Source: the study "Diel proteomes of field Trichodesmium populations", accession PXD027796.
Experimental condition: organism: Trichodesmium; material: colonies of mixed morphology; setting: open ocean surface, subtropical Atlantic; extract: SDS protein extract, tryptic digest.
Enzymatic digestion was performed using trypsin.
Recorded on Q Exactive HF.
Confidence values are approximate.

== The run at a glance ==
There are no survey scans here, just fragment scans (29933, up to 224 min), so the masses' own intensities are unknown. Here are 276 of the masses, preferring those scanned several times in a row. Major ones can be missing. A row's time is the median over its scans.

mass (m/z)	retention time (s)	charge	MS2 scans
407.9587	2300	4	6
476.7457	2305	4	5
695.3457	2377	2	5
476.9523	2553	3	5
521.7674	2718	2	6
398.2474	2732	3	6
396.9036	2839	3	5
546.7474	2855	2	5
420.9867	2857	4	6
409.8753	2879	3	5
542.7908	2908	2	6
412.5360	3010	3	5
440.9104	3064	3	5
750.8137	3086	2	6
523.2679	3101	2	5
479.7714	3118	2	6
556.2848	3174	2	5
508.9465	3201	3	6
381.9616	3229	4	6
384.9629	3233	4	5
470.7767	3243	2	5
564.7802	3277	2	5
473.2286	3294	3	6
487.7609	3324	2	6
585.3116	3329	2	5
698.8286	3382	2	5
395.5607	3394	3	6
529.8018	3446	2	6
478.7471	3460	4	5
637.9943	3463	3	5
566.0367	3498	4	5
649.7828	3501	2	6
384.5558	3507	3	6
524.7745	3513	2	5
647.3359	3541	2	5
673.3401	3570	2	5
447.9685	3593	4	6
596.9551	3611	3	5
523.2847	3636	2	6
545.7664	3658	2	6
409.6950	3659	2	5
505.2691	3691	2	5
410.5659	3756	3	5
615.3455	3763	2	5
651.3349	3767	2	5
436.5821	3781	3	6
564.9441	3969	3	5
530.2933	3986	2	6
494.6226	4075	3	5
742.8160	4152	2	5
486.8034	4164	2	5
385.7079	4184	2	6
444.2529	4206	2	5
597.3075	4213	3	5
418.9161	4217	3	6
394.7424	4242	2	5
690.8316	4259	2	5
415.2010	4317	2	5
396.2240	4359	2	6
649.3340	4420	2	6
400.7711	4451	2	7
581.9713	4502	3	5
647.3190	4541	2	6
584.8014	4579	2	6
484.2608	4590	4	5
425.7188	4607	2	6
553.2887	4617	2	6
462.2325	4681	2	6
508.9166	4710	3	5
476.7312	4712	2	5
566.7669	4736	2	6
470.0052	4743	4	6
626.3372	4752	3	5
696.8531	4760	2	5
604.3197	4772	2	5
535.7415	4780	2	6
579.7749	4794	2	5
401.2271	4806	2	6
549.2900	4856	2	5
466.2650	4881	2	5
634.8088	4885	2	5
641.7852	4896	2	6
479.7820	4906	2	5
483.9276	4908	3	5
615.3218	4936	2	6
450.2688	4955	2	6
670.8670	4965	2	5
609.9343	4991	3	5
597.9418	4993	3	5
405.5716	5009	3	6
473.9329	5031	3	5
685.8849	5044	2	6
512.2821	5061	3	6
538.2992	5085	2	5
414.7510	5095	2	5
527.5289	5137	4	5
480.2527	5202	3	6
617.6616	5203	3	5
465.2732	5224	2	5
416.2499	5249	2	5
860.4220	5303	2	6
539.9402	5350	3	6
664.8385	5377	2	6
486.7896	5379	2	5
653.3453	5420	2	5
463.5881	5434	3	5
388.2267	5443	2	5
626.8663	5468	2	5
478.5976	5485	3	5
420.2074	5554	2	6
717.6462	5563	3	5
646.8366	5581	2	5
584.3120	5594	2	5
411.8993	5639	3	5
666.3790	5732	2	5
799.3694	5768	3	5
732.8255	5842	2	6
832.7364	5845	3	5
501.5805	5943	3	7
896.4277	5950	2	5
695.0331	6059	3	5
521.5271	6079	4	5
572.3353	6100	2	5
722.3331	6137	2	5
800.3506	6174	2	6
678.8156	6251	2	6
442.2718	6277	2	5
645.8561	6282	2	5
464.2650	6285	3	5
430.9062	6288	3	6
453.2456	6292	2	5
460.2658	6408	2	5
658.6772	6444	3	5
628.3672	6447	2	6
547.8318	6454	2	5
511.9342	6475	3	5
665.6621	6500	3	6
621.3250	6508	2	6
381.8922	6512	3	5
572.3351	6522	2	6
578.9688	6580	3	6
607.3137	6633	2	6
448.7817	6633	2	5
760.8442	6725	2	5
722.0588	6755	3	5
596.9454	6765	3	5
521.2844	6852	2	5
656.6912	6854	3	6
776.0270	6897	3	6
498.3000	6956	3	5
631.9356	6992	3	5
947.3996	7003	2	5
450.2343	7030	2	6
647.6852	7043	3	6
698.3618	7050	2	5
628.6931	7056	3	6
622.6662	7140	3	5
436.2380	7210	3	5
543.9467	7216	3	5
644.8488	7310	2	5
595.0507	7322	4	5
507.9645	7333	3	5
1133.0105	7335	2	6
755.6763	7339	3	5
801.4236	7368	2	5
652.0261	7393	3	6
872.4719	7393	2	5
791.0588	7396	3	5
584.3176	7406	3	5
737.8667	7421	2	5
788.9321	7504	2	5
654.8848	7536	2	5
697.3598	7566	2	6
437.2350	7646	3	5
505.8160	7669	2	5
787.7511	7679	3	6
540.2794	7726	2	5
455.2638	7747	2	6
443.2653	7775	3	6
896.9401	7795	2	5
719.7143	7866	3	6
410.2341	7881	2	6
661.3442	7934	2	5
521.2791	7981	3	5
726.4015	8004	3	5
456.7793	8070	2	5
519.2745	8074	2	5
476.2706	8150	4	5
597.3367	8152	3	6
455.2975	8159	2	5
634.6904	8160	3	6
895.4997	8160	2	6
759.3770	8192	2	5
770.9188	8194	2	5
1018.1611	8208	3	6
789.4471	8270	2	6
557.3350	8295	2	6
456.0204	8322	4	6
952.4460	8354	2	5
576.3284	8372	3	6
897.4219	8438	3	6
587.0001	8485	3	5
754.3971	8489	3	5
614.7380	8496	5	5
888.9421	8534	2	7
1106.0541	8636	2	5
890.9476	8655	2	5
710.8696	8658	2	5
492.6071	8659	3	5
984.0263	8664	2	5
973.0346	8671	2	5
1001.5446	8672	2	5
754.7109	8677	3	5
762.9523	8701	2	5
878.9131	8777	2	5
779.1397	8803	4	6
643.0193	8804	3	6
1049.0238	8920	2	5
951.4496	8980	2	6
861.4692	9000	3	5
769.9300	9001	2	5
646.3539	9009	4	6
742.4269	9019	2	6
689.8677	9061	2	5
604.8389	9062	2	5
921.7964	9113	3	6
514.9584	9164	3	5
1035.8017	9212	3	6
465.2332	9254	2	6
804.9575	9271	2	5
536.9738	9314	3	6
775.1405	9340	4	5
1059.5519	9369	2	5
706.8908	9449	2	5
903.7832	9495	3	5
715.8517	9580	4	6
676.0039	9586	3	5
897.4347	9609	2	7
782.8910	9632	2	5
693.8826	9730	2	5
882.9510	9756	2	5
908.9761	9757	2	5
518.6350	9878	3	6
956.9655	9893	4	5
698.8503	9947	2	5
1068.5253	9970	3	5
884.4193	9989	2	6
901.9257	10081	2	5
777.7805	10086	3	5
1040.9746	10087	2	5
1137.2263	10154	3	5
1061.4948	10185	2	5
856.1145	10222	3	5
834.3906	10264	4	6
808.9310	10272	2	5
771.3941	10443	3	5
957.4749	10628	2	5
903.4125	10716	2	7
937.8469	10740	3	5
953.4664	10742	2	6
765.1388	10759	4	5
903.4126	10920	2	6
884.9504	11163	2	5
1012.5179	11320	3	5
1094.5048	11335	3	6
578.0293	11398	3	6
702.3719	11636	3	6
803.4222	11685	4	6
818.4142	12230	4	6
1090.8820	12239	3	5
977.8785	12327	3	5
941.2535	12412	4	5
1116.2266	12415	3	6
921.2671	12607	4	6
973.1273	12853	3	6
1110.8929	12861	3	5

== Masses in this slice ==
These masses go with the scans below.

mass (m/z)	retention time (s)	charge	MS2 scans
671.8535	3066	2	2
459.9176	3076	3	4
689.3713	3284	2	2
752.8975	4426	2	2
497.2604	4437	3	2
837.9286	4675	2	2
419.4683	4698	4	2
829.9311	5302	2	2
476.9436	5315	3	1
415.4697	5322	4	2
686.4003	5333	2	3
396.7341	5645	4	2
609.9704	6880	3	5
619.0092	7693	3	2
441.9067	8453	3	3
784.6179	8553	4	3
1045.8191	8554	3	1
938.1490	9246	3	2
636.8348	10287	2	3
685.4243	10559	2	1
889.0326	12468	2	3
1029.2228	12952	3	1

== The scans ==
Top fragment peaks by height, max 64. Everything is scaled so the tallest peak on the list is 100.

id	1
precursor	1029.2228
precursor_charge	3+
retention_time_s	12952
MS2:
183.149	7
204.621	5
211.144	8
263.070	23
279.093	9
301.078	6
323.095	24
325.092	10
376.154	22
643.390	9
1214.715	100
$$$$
Assignment: DM[Oxidation]IFEQDPIQILDALLPLFLTNQLLR 60%
Assigned peaks: 643.390: y5; 1214.715: y10; 263.070: b2; 376.154: b3; 183.149: int. PI-CO; 211.144: int. PI

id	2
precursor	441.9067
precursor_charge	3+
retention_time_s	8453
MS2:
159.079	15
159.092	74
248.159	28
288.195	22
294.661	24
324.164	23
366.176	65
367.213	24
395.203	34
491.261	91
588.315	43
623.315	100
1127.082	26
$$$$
Assignment: ASVHIDLPGWTK 99%
Assigned peaks: 248.159: y2; 491.261: y4; 588.315: y5; 294.661: y5²⁺; 159.079: b2; 395.203: b4; 623.315: b6; 324.164: int. SVH; 366.176: int. HID; 159.092: Imm-W

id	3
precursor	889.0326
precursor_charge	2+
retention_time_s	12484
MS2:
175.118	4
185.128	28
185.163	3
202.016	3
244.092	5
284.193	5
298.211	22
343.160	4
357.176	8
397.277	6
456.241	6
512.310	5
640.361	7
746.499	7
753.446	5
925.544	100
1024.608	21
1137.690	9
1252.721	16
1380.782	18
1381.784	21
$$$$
Assignment: IALVQDLVPVLE[Methyl]QVAR 80%
Assigned peaks: 175.118: y1; 925.544: y8; 1024.608: y9; 1137.690: y10; 1252.721: y11; 1380.782: y12; 185.128: b2; 298.211: b3; 397.277: b4; 640.361: b6; 753.446: b7; 244.092: int. QD; 284.193: int. ALV; 343.160: int. VQD; 357.176: int. QDL; 456.241: int. LVQD; 1381.784: y12 13C

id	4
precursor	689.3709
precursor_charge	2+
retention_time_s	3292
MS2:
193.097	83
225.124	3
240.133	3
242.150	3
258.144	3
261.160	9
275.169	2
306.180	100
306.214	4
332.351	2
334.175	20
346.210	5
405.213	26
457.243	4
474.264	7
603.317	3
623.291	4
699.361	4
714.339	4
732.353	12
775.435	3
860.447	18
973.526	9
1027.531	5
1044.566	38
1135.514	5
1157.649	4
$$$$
Assignment: [Carbamidomethyl]-YIAIKEEQAQK 90%
Assigned peaks: 275.169: y2; 346.210: y3; 474.264: y4; 603.317: y5; 732.353: y6; 860.447: y7; 973.526: y8; 1044.566: y9; 1157.649: y10; 334.175: b2; 405.213: b3; 775.435: b6; 258.144: y2-NH3; 457.243: y4-NH3; 714.339: y6-H2O; 1027.531: y9-NH3; 193.097: a1; 306.180: a2

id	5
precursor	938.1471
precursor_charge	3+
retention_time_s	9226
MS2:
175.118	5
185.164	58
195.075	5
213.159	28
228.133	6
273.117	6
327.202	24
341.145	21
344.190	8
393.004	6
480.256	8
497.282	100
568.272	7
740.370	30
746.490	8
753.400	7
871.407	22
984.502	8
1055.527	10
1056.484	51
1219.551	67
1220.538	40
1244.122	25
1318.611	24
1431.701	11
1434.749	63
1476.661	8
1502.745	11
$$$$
Assignment: VINPENLSESKVALVYGQMNEPPGAR 90%
Assigned peaks: 175.118: y1; 497.282: y5; 740.370: y7; 871.407: y8; 1056.484: y10; 1219.551: y11; 1318.611: y12; 1431.701: y13; 1502.745: y14; 213.159: b2; 327.202: b3; 480.256: y5-NH3; 185.164: a2; 228.133: int. IN; 341.145: int. NPE

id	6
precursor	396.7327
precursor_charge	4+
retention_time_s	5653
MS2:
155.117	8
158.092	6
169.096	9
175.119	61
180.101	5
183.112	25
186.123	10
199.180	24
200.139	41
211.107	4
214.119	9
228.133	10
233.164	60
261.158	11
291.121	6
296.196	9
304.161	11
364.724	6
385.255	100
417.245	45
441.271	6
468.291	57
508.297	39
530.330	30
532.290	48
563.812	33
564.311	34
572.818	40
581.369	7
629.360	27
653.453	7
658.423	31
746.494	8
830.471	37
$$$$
Assignment: VNLIEGKGDKLIER 99%
Assigned peaks: 175.119: y1; 304.161: y2; 417.245: y3; 530.330: y4; 658.423: y5; 830.471: y7; 508.297: y9²⁺; 572.818: y10²⁺; 629.360: y11²⁺; 214.119: b2; 158.092: y1-NH3; 563.812: y10-H2O²⁺; 564.311: y10-NH3²⁺; 186.123: a2; 200.139: int. NL-CO; 228.133: int. NL

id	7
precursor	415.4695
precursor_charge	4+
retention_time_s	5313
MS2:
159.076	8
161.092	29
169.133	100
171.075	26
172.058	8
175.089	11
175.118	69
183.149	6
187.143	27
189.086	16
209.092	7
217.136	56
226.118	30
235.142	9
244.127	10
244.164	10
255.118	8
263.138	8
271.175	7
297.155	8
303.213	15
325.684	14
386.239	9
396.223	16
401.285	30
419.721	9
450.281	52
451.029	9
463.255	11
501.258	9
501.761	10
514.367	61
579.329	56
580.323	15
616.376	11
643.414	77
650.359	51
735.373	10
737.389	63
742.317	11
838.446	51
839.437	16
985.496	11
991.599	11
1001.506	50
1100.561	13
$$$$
Assignment: IMADKVYTSAEFKR 99%
Assigned peaks: 175.118: y1; 303.213: y2; 450.281: y3; 579.329: y4; 650.359: y5; 325.684: y5²⁺; 737.389: y6; 838.446: y7; 419.721: y7²⁺; 1001.506: y8; 501.258: y8²⁺; 1100.561: y9; 217.136: a2; 159.076: int. SA; 161.092: int. TS-CO; 171.075: int. TS-H2O; 189.086: int. TS; 235.142: int. VY-CO; 244.127: int. DK; 263.138: int. VY; 501.761: y8²⁺ 13C

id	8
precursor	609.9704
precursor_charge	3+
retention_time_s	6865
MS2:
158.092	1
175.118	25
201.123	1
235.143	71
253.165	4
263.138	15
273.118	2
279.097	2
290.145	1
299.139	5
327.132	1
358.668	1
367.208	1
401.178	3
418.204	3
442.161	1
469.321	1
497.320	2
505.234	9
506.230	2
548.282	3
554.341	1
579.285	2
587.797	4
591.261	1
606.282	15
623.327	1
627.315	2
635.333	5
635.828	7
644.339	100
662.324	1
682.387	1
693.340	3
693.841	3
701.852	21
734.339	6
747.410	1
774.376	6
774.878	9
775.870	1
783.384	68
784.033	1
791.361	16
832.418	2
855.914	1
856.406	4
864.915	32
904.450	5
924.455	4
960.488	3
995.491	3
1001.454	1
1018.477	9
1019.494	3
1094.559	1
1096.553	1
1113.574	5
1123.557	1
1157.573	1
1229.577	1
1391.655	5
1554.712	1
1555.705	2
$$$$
Assignment: VYYDLRNLGQTSQDR 99%
Assigned peaks: 175.118: y1; 290.145: y2; 418.204: y3; 505.234: y4; 606.282: y5; 734.339: y6; 791.361: y7; 904.450: y8; 587.797: y10²⁺; 644.339: y11²⁺; 701.852: y12²⁺; 783.384: y13²⁺; 864.915: y14²⁺; 263.138: b2; 924.455: b7; 1094.559: b9; 158.092: y1-NH3; 273.118: y2-NH3; 401.178: y3-NH3; 358.668: y6-H2O²⁺; 1001.454: y9-NH3; 579.285: y10-NH3²⁺; 635.333: y11-H2O²⁺; 635.828: y11-NH3²⁺; 693.340: y12-NH3²⁺; 774.376: y13-H2O²⁺; 774.878: y13-NH3²⁺; 855.914: y14-H2O²⁺; 856.406: y14-NH3²⁺; 235.143: a2; 279.097: int. YD; 299.139: int. YY-CO; 327.132: int. YY; 442.161: int. YYD; 497.320: int. LRNL; 548.282: int. YDLR; 693.841: y12-NH3²⁺ 13C

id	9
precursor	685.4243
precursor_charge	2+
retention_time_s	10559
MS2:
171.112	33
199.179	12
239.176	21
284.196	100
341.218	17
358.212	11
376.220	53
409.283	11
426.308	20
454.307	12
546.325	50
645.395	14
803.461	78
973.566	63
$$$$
Assignment: IGLLGLGTVGIGTAK 99%
Assigned peaks: 376.220: y4; 546.325: y6; 645.395: y7; 803.461: y9; 973.566: y11; 171.112: b2; 284.196: b3; 454.307: b5; 358.212: y4-H2O; 426.308: a5; 341.218: int. GLLG

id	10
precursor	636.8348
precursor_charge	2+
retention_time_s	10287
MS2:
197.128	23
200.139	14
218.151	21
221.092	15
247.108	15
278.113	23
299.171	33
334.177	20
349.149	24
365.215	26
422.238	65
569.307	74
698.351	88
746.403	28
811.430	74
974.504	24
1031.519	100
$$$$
Assignment: no peptide assigned

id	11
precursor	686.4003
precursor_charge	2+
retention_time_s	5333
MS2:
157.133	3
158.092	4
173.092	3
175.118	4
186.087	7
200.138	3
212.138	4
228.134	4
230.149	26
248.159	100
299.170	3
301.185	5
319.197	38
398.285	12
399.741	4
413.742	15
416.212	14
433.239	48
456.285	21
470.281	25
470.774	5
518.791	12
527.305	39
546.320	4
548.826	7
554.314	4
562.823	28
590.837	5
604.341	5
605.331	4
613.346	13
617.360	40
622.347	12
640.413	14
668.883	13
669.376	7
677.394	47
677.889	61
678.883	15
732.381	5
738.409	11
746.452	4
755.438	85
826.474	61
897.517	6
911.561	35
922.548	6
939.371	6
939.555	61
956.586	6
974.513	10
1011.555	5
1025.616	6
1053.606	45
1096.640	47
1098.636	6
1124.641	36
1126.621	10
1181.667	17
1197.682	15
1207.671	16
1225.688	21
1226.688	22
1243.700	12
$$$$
Assignment: KLRLEDAINATK 40% or KLRIEDALNATK 40% or KLRLEDALNATK 15%
Mass alone cannot separate the I and L versions.
Assigned peaks, assuming the first: 248.159: y2; 319.197: y3; 433.239: y4; 546.320: y5; 617.360: y6; 732.381: y7; 974.513: y9; 1243.700: y11; 622.347: y11²⁺; 398.285: b3; 640.413: b5; 755.438: b6; 826.474: b7; 413.742: b7²⁺; 939.555: b8; 470.281: b8²⁺; 1053.606: b9; 527.305: b9²⁺; 1124.641: b10; 562.823: b10²⁺; 1225.688: b11; 613.346: b11²⁺; 230.149: y2-H2O; 301.185: y3-H2O; 416.212: y4-NH3; 738.409: b6-NH3; 518.791: b9-NH3²⁺; 554.314: b10-NH3²⁺; 1207.671: b11-H2O; 604.341: b11-H2O²⁺; 911.561: a8; 1096.640: a10; 677.394: prec-H2O²⁺; 677.889: prec-NH3²⁺; 158.092: int. NA-CO; 173.092: int. AT; 186.087: int. NA; 200.138: int. IN-CO; 228.134: int. IN; 299.170: int. AIN; 1226.688: b11 13C

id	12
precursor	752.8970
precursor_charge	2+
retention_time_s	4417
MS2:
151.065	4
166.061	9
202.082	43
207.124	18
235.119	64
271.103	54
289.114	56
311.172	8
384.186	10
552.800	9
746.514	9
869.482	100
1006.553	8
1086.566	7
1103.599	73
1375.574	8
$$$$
Assignment: SNSIPHPINGVGGGAK 90%
Assigned peaks: 869.482: y10; 1103.599: y12; 202.082: b2; 289.114: b3; 1086.566: y12-NH3; 271.103: b3-H2O; 384.186: b4-H2O; 207.124: int. PH-CO; 235.119: int. PH

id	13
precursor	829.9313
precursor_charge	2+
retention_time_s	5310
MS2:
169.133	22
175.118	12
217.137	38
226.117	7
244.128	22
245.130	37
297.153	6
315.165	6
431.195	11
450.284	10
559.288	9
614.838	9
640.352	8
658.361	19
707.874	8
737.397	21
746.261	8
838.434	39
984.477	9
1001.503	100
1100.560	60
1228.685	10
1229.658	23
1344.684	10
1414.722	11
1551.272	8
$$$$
The same neutral mass as scan 7, in a different charge state and at about the same time. The peaks in common include that scan's y1, y3, y6, y7, y8 and y9.
Assignment: IMADKVYTSAEFKR 99%
Assigned peaks: 175.118: y1; 450.284: y3; 737.397: y6; 838.434: y7; 1001.503: y8; 1100.560: y9; 1228.685: y10; 614.838: y10²⁺; 1414.722: y12; 707.874: y12²⁺; 245.130: b2; 431.195: b4; 559.288: b5; 658.361: b6; 984.477: y8-NH3; 640.352: b6-H2O; 217.137: a2; 244.128: int. DK; 315.165: int. ADK

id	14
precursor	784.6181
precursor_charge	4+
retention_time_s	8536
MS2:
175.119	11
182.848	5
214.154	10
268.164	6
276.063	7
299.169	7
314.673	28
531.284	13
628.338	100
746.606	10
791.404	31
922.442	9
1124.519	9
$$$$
Assignment: C[Carbamidomethyl]DVDIRKDLYANTVM[Oxidation]SGGTTMYPGIADR 85%
Assigned peaks: 175.119: y1; 531.284: y5; 628.338: y6; 314.673: y6²⁺; 791.404: y7; 922.442: y8; 276.063: b2; 268.164: int. PGI

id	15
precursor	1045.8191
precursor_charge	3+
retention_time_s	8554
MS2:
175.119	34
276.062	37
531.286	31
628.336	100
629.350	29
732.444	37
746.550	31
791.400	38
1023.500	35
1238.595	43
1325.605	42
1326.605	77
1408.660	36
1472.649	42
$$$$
Same neutral mass as scan 14, in a different charge state and at about the same time. Shared peaks include that scan's b2, y1, y5, y6 and y7.
Assignment: C[Carbamidomethyl]DVDIRKDLYANTVM[Oxidation]SGGTTMYPGIADR 90%
Assigned peaks: 175.119: y1; 531.286: y5; 628.336: y6; 791.400: y7; 1023.500: y9; 1238.595: y12; 1325.605: y13; 1472.649: y14; 276.062: b2

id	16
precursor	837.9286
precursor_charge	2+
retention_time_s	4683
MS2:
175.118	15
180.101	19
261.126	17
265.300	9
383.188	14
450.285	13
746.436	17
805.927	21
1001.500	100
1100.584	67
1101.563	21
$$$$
Against scan 7, the neutral mass is about 15.99 Da heavier. Shared peaks include scan 7's y1, y3, y8 and y9.
Assignment: IM[Oxidation]ADKVYTSAEFKR 90%
Assigned peaks: 175.118: y1; 450.285: y3; 1001.500: y8; 1100.584: y9; 261.126: b2; 805.927: prec-CH4SO²⁺

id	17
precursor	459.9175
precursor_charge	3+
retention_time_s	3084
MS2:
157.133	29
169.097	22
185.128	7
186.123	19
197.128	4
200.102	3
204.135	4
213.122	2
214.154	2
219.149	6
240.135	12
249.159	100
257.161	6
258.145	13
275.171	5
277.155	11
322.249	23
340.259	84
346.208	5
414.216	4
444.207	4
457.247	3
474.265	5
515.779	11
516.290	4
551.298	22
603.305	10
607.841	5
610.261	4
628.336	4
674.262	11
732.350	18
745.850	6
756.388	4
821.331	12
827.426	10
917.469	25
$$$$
Same neutral mass as scan 4, in a different charge state, but 3 min earlier. A modification may sit on another residue here, which would move the fragments between the two sites. Shared peaks include scan 4's y2, y3, y4, y5 and y6.
Assignment: YIAIK[Carbamidomethyl]EEQAQK 70%
Assigned peaks: 275.171: y2; 346.208: y3; 474.265: y4; 603.305: y5; 732.350: y6; 917.469: y7; 515.779: y8²⁺; 551.298: y9²⁺; 607.841: y10²⁺; 277.155: b2; 257.161: y2-H2O; 258.145: y2-NH3; 249.159: a2; 157.133: int. IA-CO; 185.128: int. IA; 200.102: int. QA; 444.207: int. K[Carbamidomethyl]EE

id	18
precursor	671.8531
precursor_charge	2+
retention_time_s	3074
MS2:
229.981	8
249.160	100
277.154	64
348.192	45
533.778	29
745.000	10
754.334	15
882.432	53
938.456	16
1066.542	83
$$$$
Assignment: YIAIKEEQAQK with a sodium ion in place of a proton (+21.982 Da) (unlocalised) 40%
Assigned peaks: 754.334: y6; 882.432: y7; 1066.542: y9; 533.778: y9²⁺; 277.154: b2; 348.192: b3; 249.160: a2

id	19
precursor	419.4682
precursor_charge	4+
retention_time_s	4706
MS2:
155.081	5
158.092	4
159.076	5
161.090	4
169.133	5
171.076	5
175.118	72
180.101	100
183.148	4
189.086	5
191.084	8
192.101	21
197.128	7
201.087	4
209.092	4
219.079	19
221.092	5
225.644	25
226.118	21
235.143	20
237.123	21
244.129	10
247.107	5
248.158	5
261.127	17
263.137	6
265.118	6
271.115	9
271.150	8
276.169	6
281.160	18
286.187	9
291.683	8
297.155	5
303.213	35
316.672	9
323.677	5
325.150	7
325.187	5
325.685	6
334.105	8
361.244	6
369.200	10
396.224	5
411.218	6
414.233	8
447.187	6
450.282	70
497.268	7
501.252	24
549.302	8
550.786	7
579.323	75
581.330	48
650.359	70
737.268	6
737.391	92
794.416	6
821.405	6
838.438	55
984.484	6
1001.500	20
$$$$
The same neutral mass as scan 16, in a different charge state and at about the same time. Shared peaks include scan 16's b2, y1, y3 and y8.
Assignment: IM[Oxidation]ADKVYTSAEFKR 99%
Assigned peaks: 175.118: y1; 303.213: y2; 450.282: y3; 225.644: y3²⁺; 579.323: y4; 650.359: y5; 325.685: y5²⁺; 737.391: y6; 369.200: y6²⁺; 838.438: y7; 1001.500: y8; 501.252: y8²⁺; 550.786: y9²⁺; 261.127: b2; 447.187: b4; 158.092: y1-NH3; 286.187: y2-NH3; 281.160: y4-H2O²⁺; 821.405: y7-NH3; 197.128: b2-CH4SO; 159.076: int. SA; 161.090: int. TS-CO; 171.076: int. TS-H2O; 189.086: int. TS; 191.084: int. M[Oxidation]A-CO; 201.087: int. AE; 219.079: int. M[Oxidation]A; 235.143: int. VY-CO; 237.123: int. YT-CO; 244.129: int. DK; 247.107: int. YT-H2O; 263.137: int. VY; 265.118: int. YT; 276.169: int. FK; 334.105: int. M[Oxidation]AD; 414.233: int. ADKV

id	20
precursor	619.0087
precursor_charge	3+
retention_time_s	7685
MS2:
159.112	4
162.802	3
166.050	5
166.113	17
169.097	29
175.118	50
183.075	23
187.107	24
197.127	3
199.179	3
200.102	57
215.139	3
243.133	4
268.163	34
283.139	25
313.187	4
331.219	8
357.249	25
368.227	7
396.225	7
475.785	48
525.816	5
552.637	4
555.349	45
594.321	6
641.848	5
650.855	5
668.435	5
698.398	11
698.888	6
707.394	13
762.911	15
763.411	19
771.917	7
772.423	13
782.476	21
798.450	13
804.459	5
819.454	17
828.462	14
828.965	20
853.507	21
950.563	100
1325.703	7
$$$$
Assignment: not identified

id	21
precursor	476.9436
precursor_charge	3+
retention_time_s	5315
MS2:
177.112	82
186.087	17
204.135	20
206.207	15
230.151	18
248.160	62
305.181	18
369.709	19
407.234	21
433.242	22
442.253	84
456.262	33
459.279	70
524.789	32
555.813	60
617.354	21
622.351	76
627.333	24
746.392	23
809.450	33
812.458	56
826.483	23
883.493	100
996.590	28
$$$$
Assignment: [Carbamidomethyl]-KLRLEDAINATK 30% or [Carbamidomethyl]-KLRIEDALNATK 30% or K[Carbamidomethyl]LRLEDAINATK 15% or [Carbamidomethyl]-KLRLEDALNATK 10%
Assigned peaks, assuming the first: 248.160: y2; 433.242: y4; 617.354: y6; 622.351: y11²⁺; 812.458: b6; 883.493: b7; 442.253: b7²⁺; 996.590: b8; 555.813: b9²⁺; 230.151: y2-H2O; 186.087: int. NA

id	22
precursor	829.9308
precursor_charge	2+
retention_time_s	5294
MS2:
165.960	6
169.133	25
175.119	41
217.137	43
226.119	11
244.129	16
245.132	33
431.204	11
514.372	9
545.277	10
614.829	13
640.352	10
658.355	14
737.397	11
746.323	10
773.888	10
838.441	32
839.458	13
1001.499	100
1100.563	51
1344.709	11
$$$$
The same precursor as scan 13 and at about the same time. The peaks in common include scan 13's b4, b6, y1, y6, y7, y8, y9 and y10²⁺.
Assignment: IMADKVYTSAEFKR 99%
Assigned peaks: 175.119: y1; 737.397: y6; 838.441: y7; 1001.499: y8; 1100.563: y9; 614.829: y10²⁺; 245.132: b2; 431.204: b4; 658.355: b6; 640.352: b6-H2O; 217.137: a2; 244.129: int. DK

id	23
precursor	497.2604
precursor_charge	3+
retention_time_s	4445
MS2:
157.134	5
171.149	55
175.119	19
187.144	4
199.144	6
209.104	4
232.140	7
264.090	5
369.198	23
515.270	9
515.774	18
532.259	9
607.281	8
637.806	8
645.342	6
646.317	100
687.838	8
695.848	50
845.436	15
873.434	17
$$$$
Assignment: VVFDRGGNLYHGR 75% or VVFDRGGNIYHGR 25%
Mass alone cannot separate the I and L versions.
Assigned peaks, assuming the first: 175.119: y1; 232.140: y2; 369.198: y3; 532.259: y4; 645.342: y5; 873.434: y8; 515.270: y9²⁺; 646.317: y11²⁺; 695.848: y12²⁺; 199.144: b2; 845.436: b8; 637.806: y11-NH3²⁺; 171.149: a2

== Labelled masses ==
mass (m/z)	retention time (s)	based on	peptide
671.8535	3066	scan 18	YIAIKEEQAQK and a sodium ion in place of a proton (+21.982 Da), position not fixed by the fragments (only a guess)
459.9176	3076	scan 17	YIAIK[Carbamidomethyl]EEQAQK (uncertain)
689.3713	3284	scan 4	[Carbamidomethyl]-YIAIKEEQAQK
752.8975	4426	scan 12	SNSIPHPINGVGGGAK
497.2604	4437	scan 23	VVFDRGGNLYHGR (I or L uncertain)
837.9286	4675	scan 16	IM[Oxidation]ADKVYTSAEFKR
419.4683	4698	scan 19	IM[Oxidation]ADKVYTSAEFKR
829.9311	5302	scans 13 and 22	IMADKVYTSAEFKR
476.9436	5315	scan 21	[Carbamidomethyl]-KLRLEDAINATK (site uncertain)
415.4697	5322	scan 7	IMADKVYTSAEFKR
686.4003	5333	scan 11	KLRLEDAINATK (I or L uncertain)
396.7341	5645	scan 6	VNLIEGKGDKLIER
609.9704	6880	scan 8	VYYDLRNLGQTSQDR
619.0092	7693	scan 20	unknown
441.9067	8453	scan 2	ASVHIDLPGWTK
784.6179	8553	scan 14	C[Carbamidomethyl]DVDIRKDLYANTVM[Oxidation]SGGTTMYPGIADR
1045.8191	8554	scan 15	C[Carbamidomethyl]DVDIRKDLYANTVM[Oxidation]SGGTTMYPGIADR
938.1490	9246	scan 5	VINPENLSESKVALVYGQMNEPPGAR
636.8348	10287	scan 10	unknown
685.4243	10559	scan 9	IGLLGLGTVGIGTAK
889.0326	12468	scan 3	IALVQDLVPVLE[Methyl]QVAR (uncertain)
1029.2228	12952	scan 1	DM[Oxidation]IFEQDPIQILDALLPLFLTNQLLR (uncertain)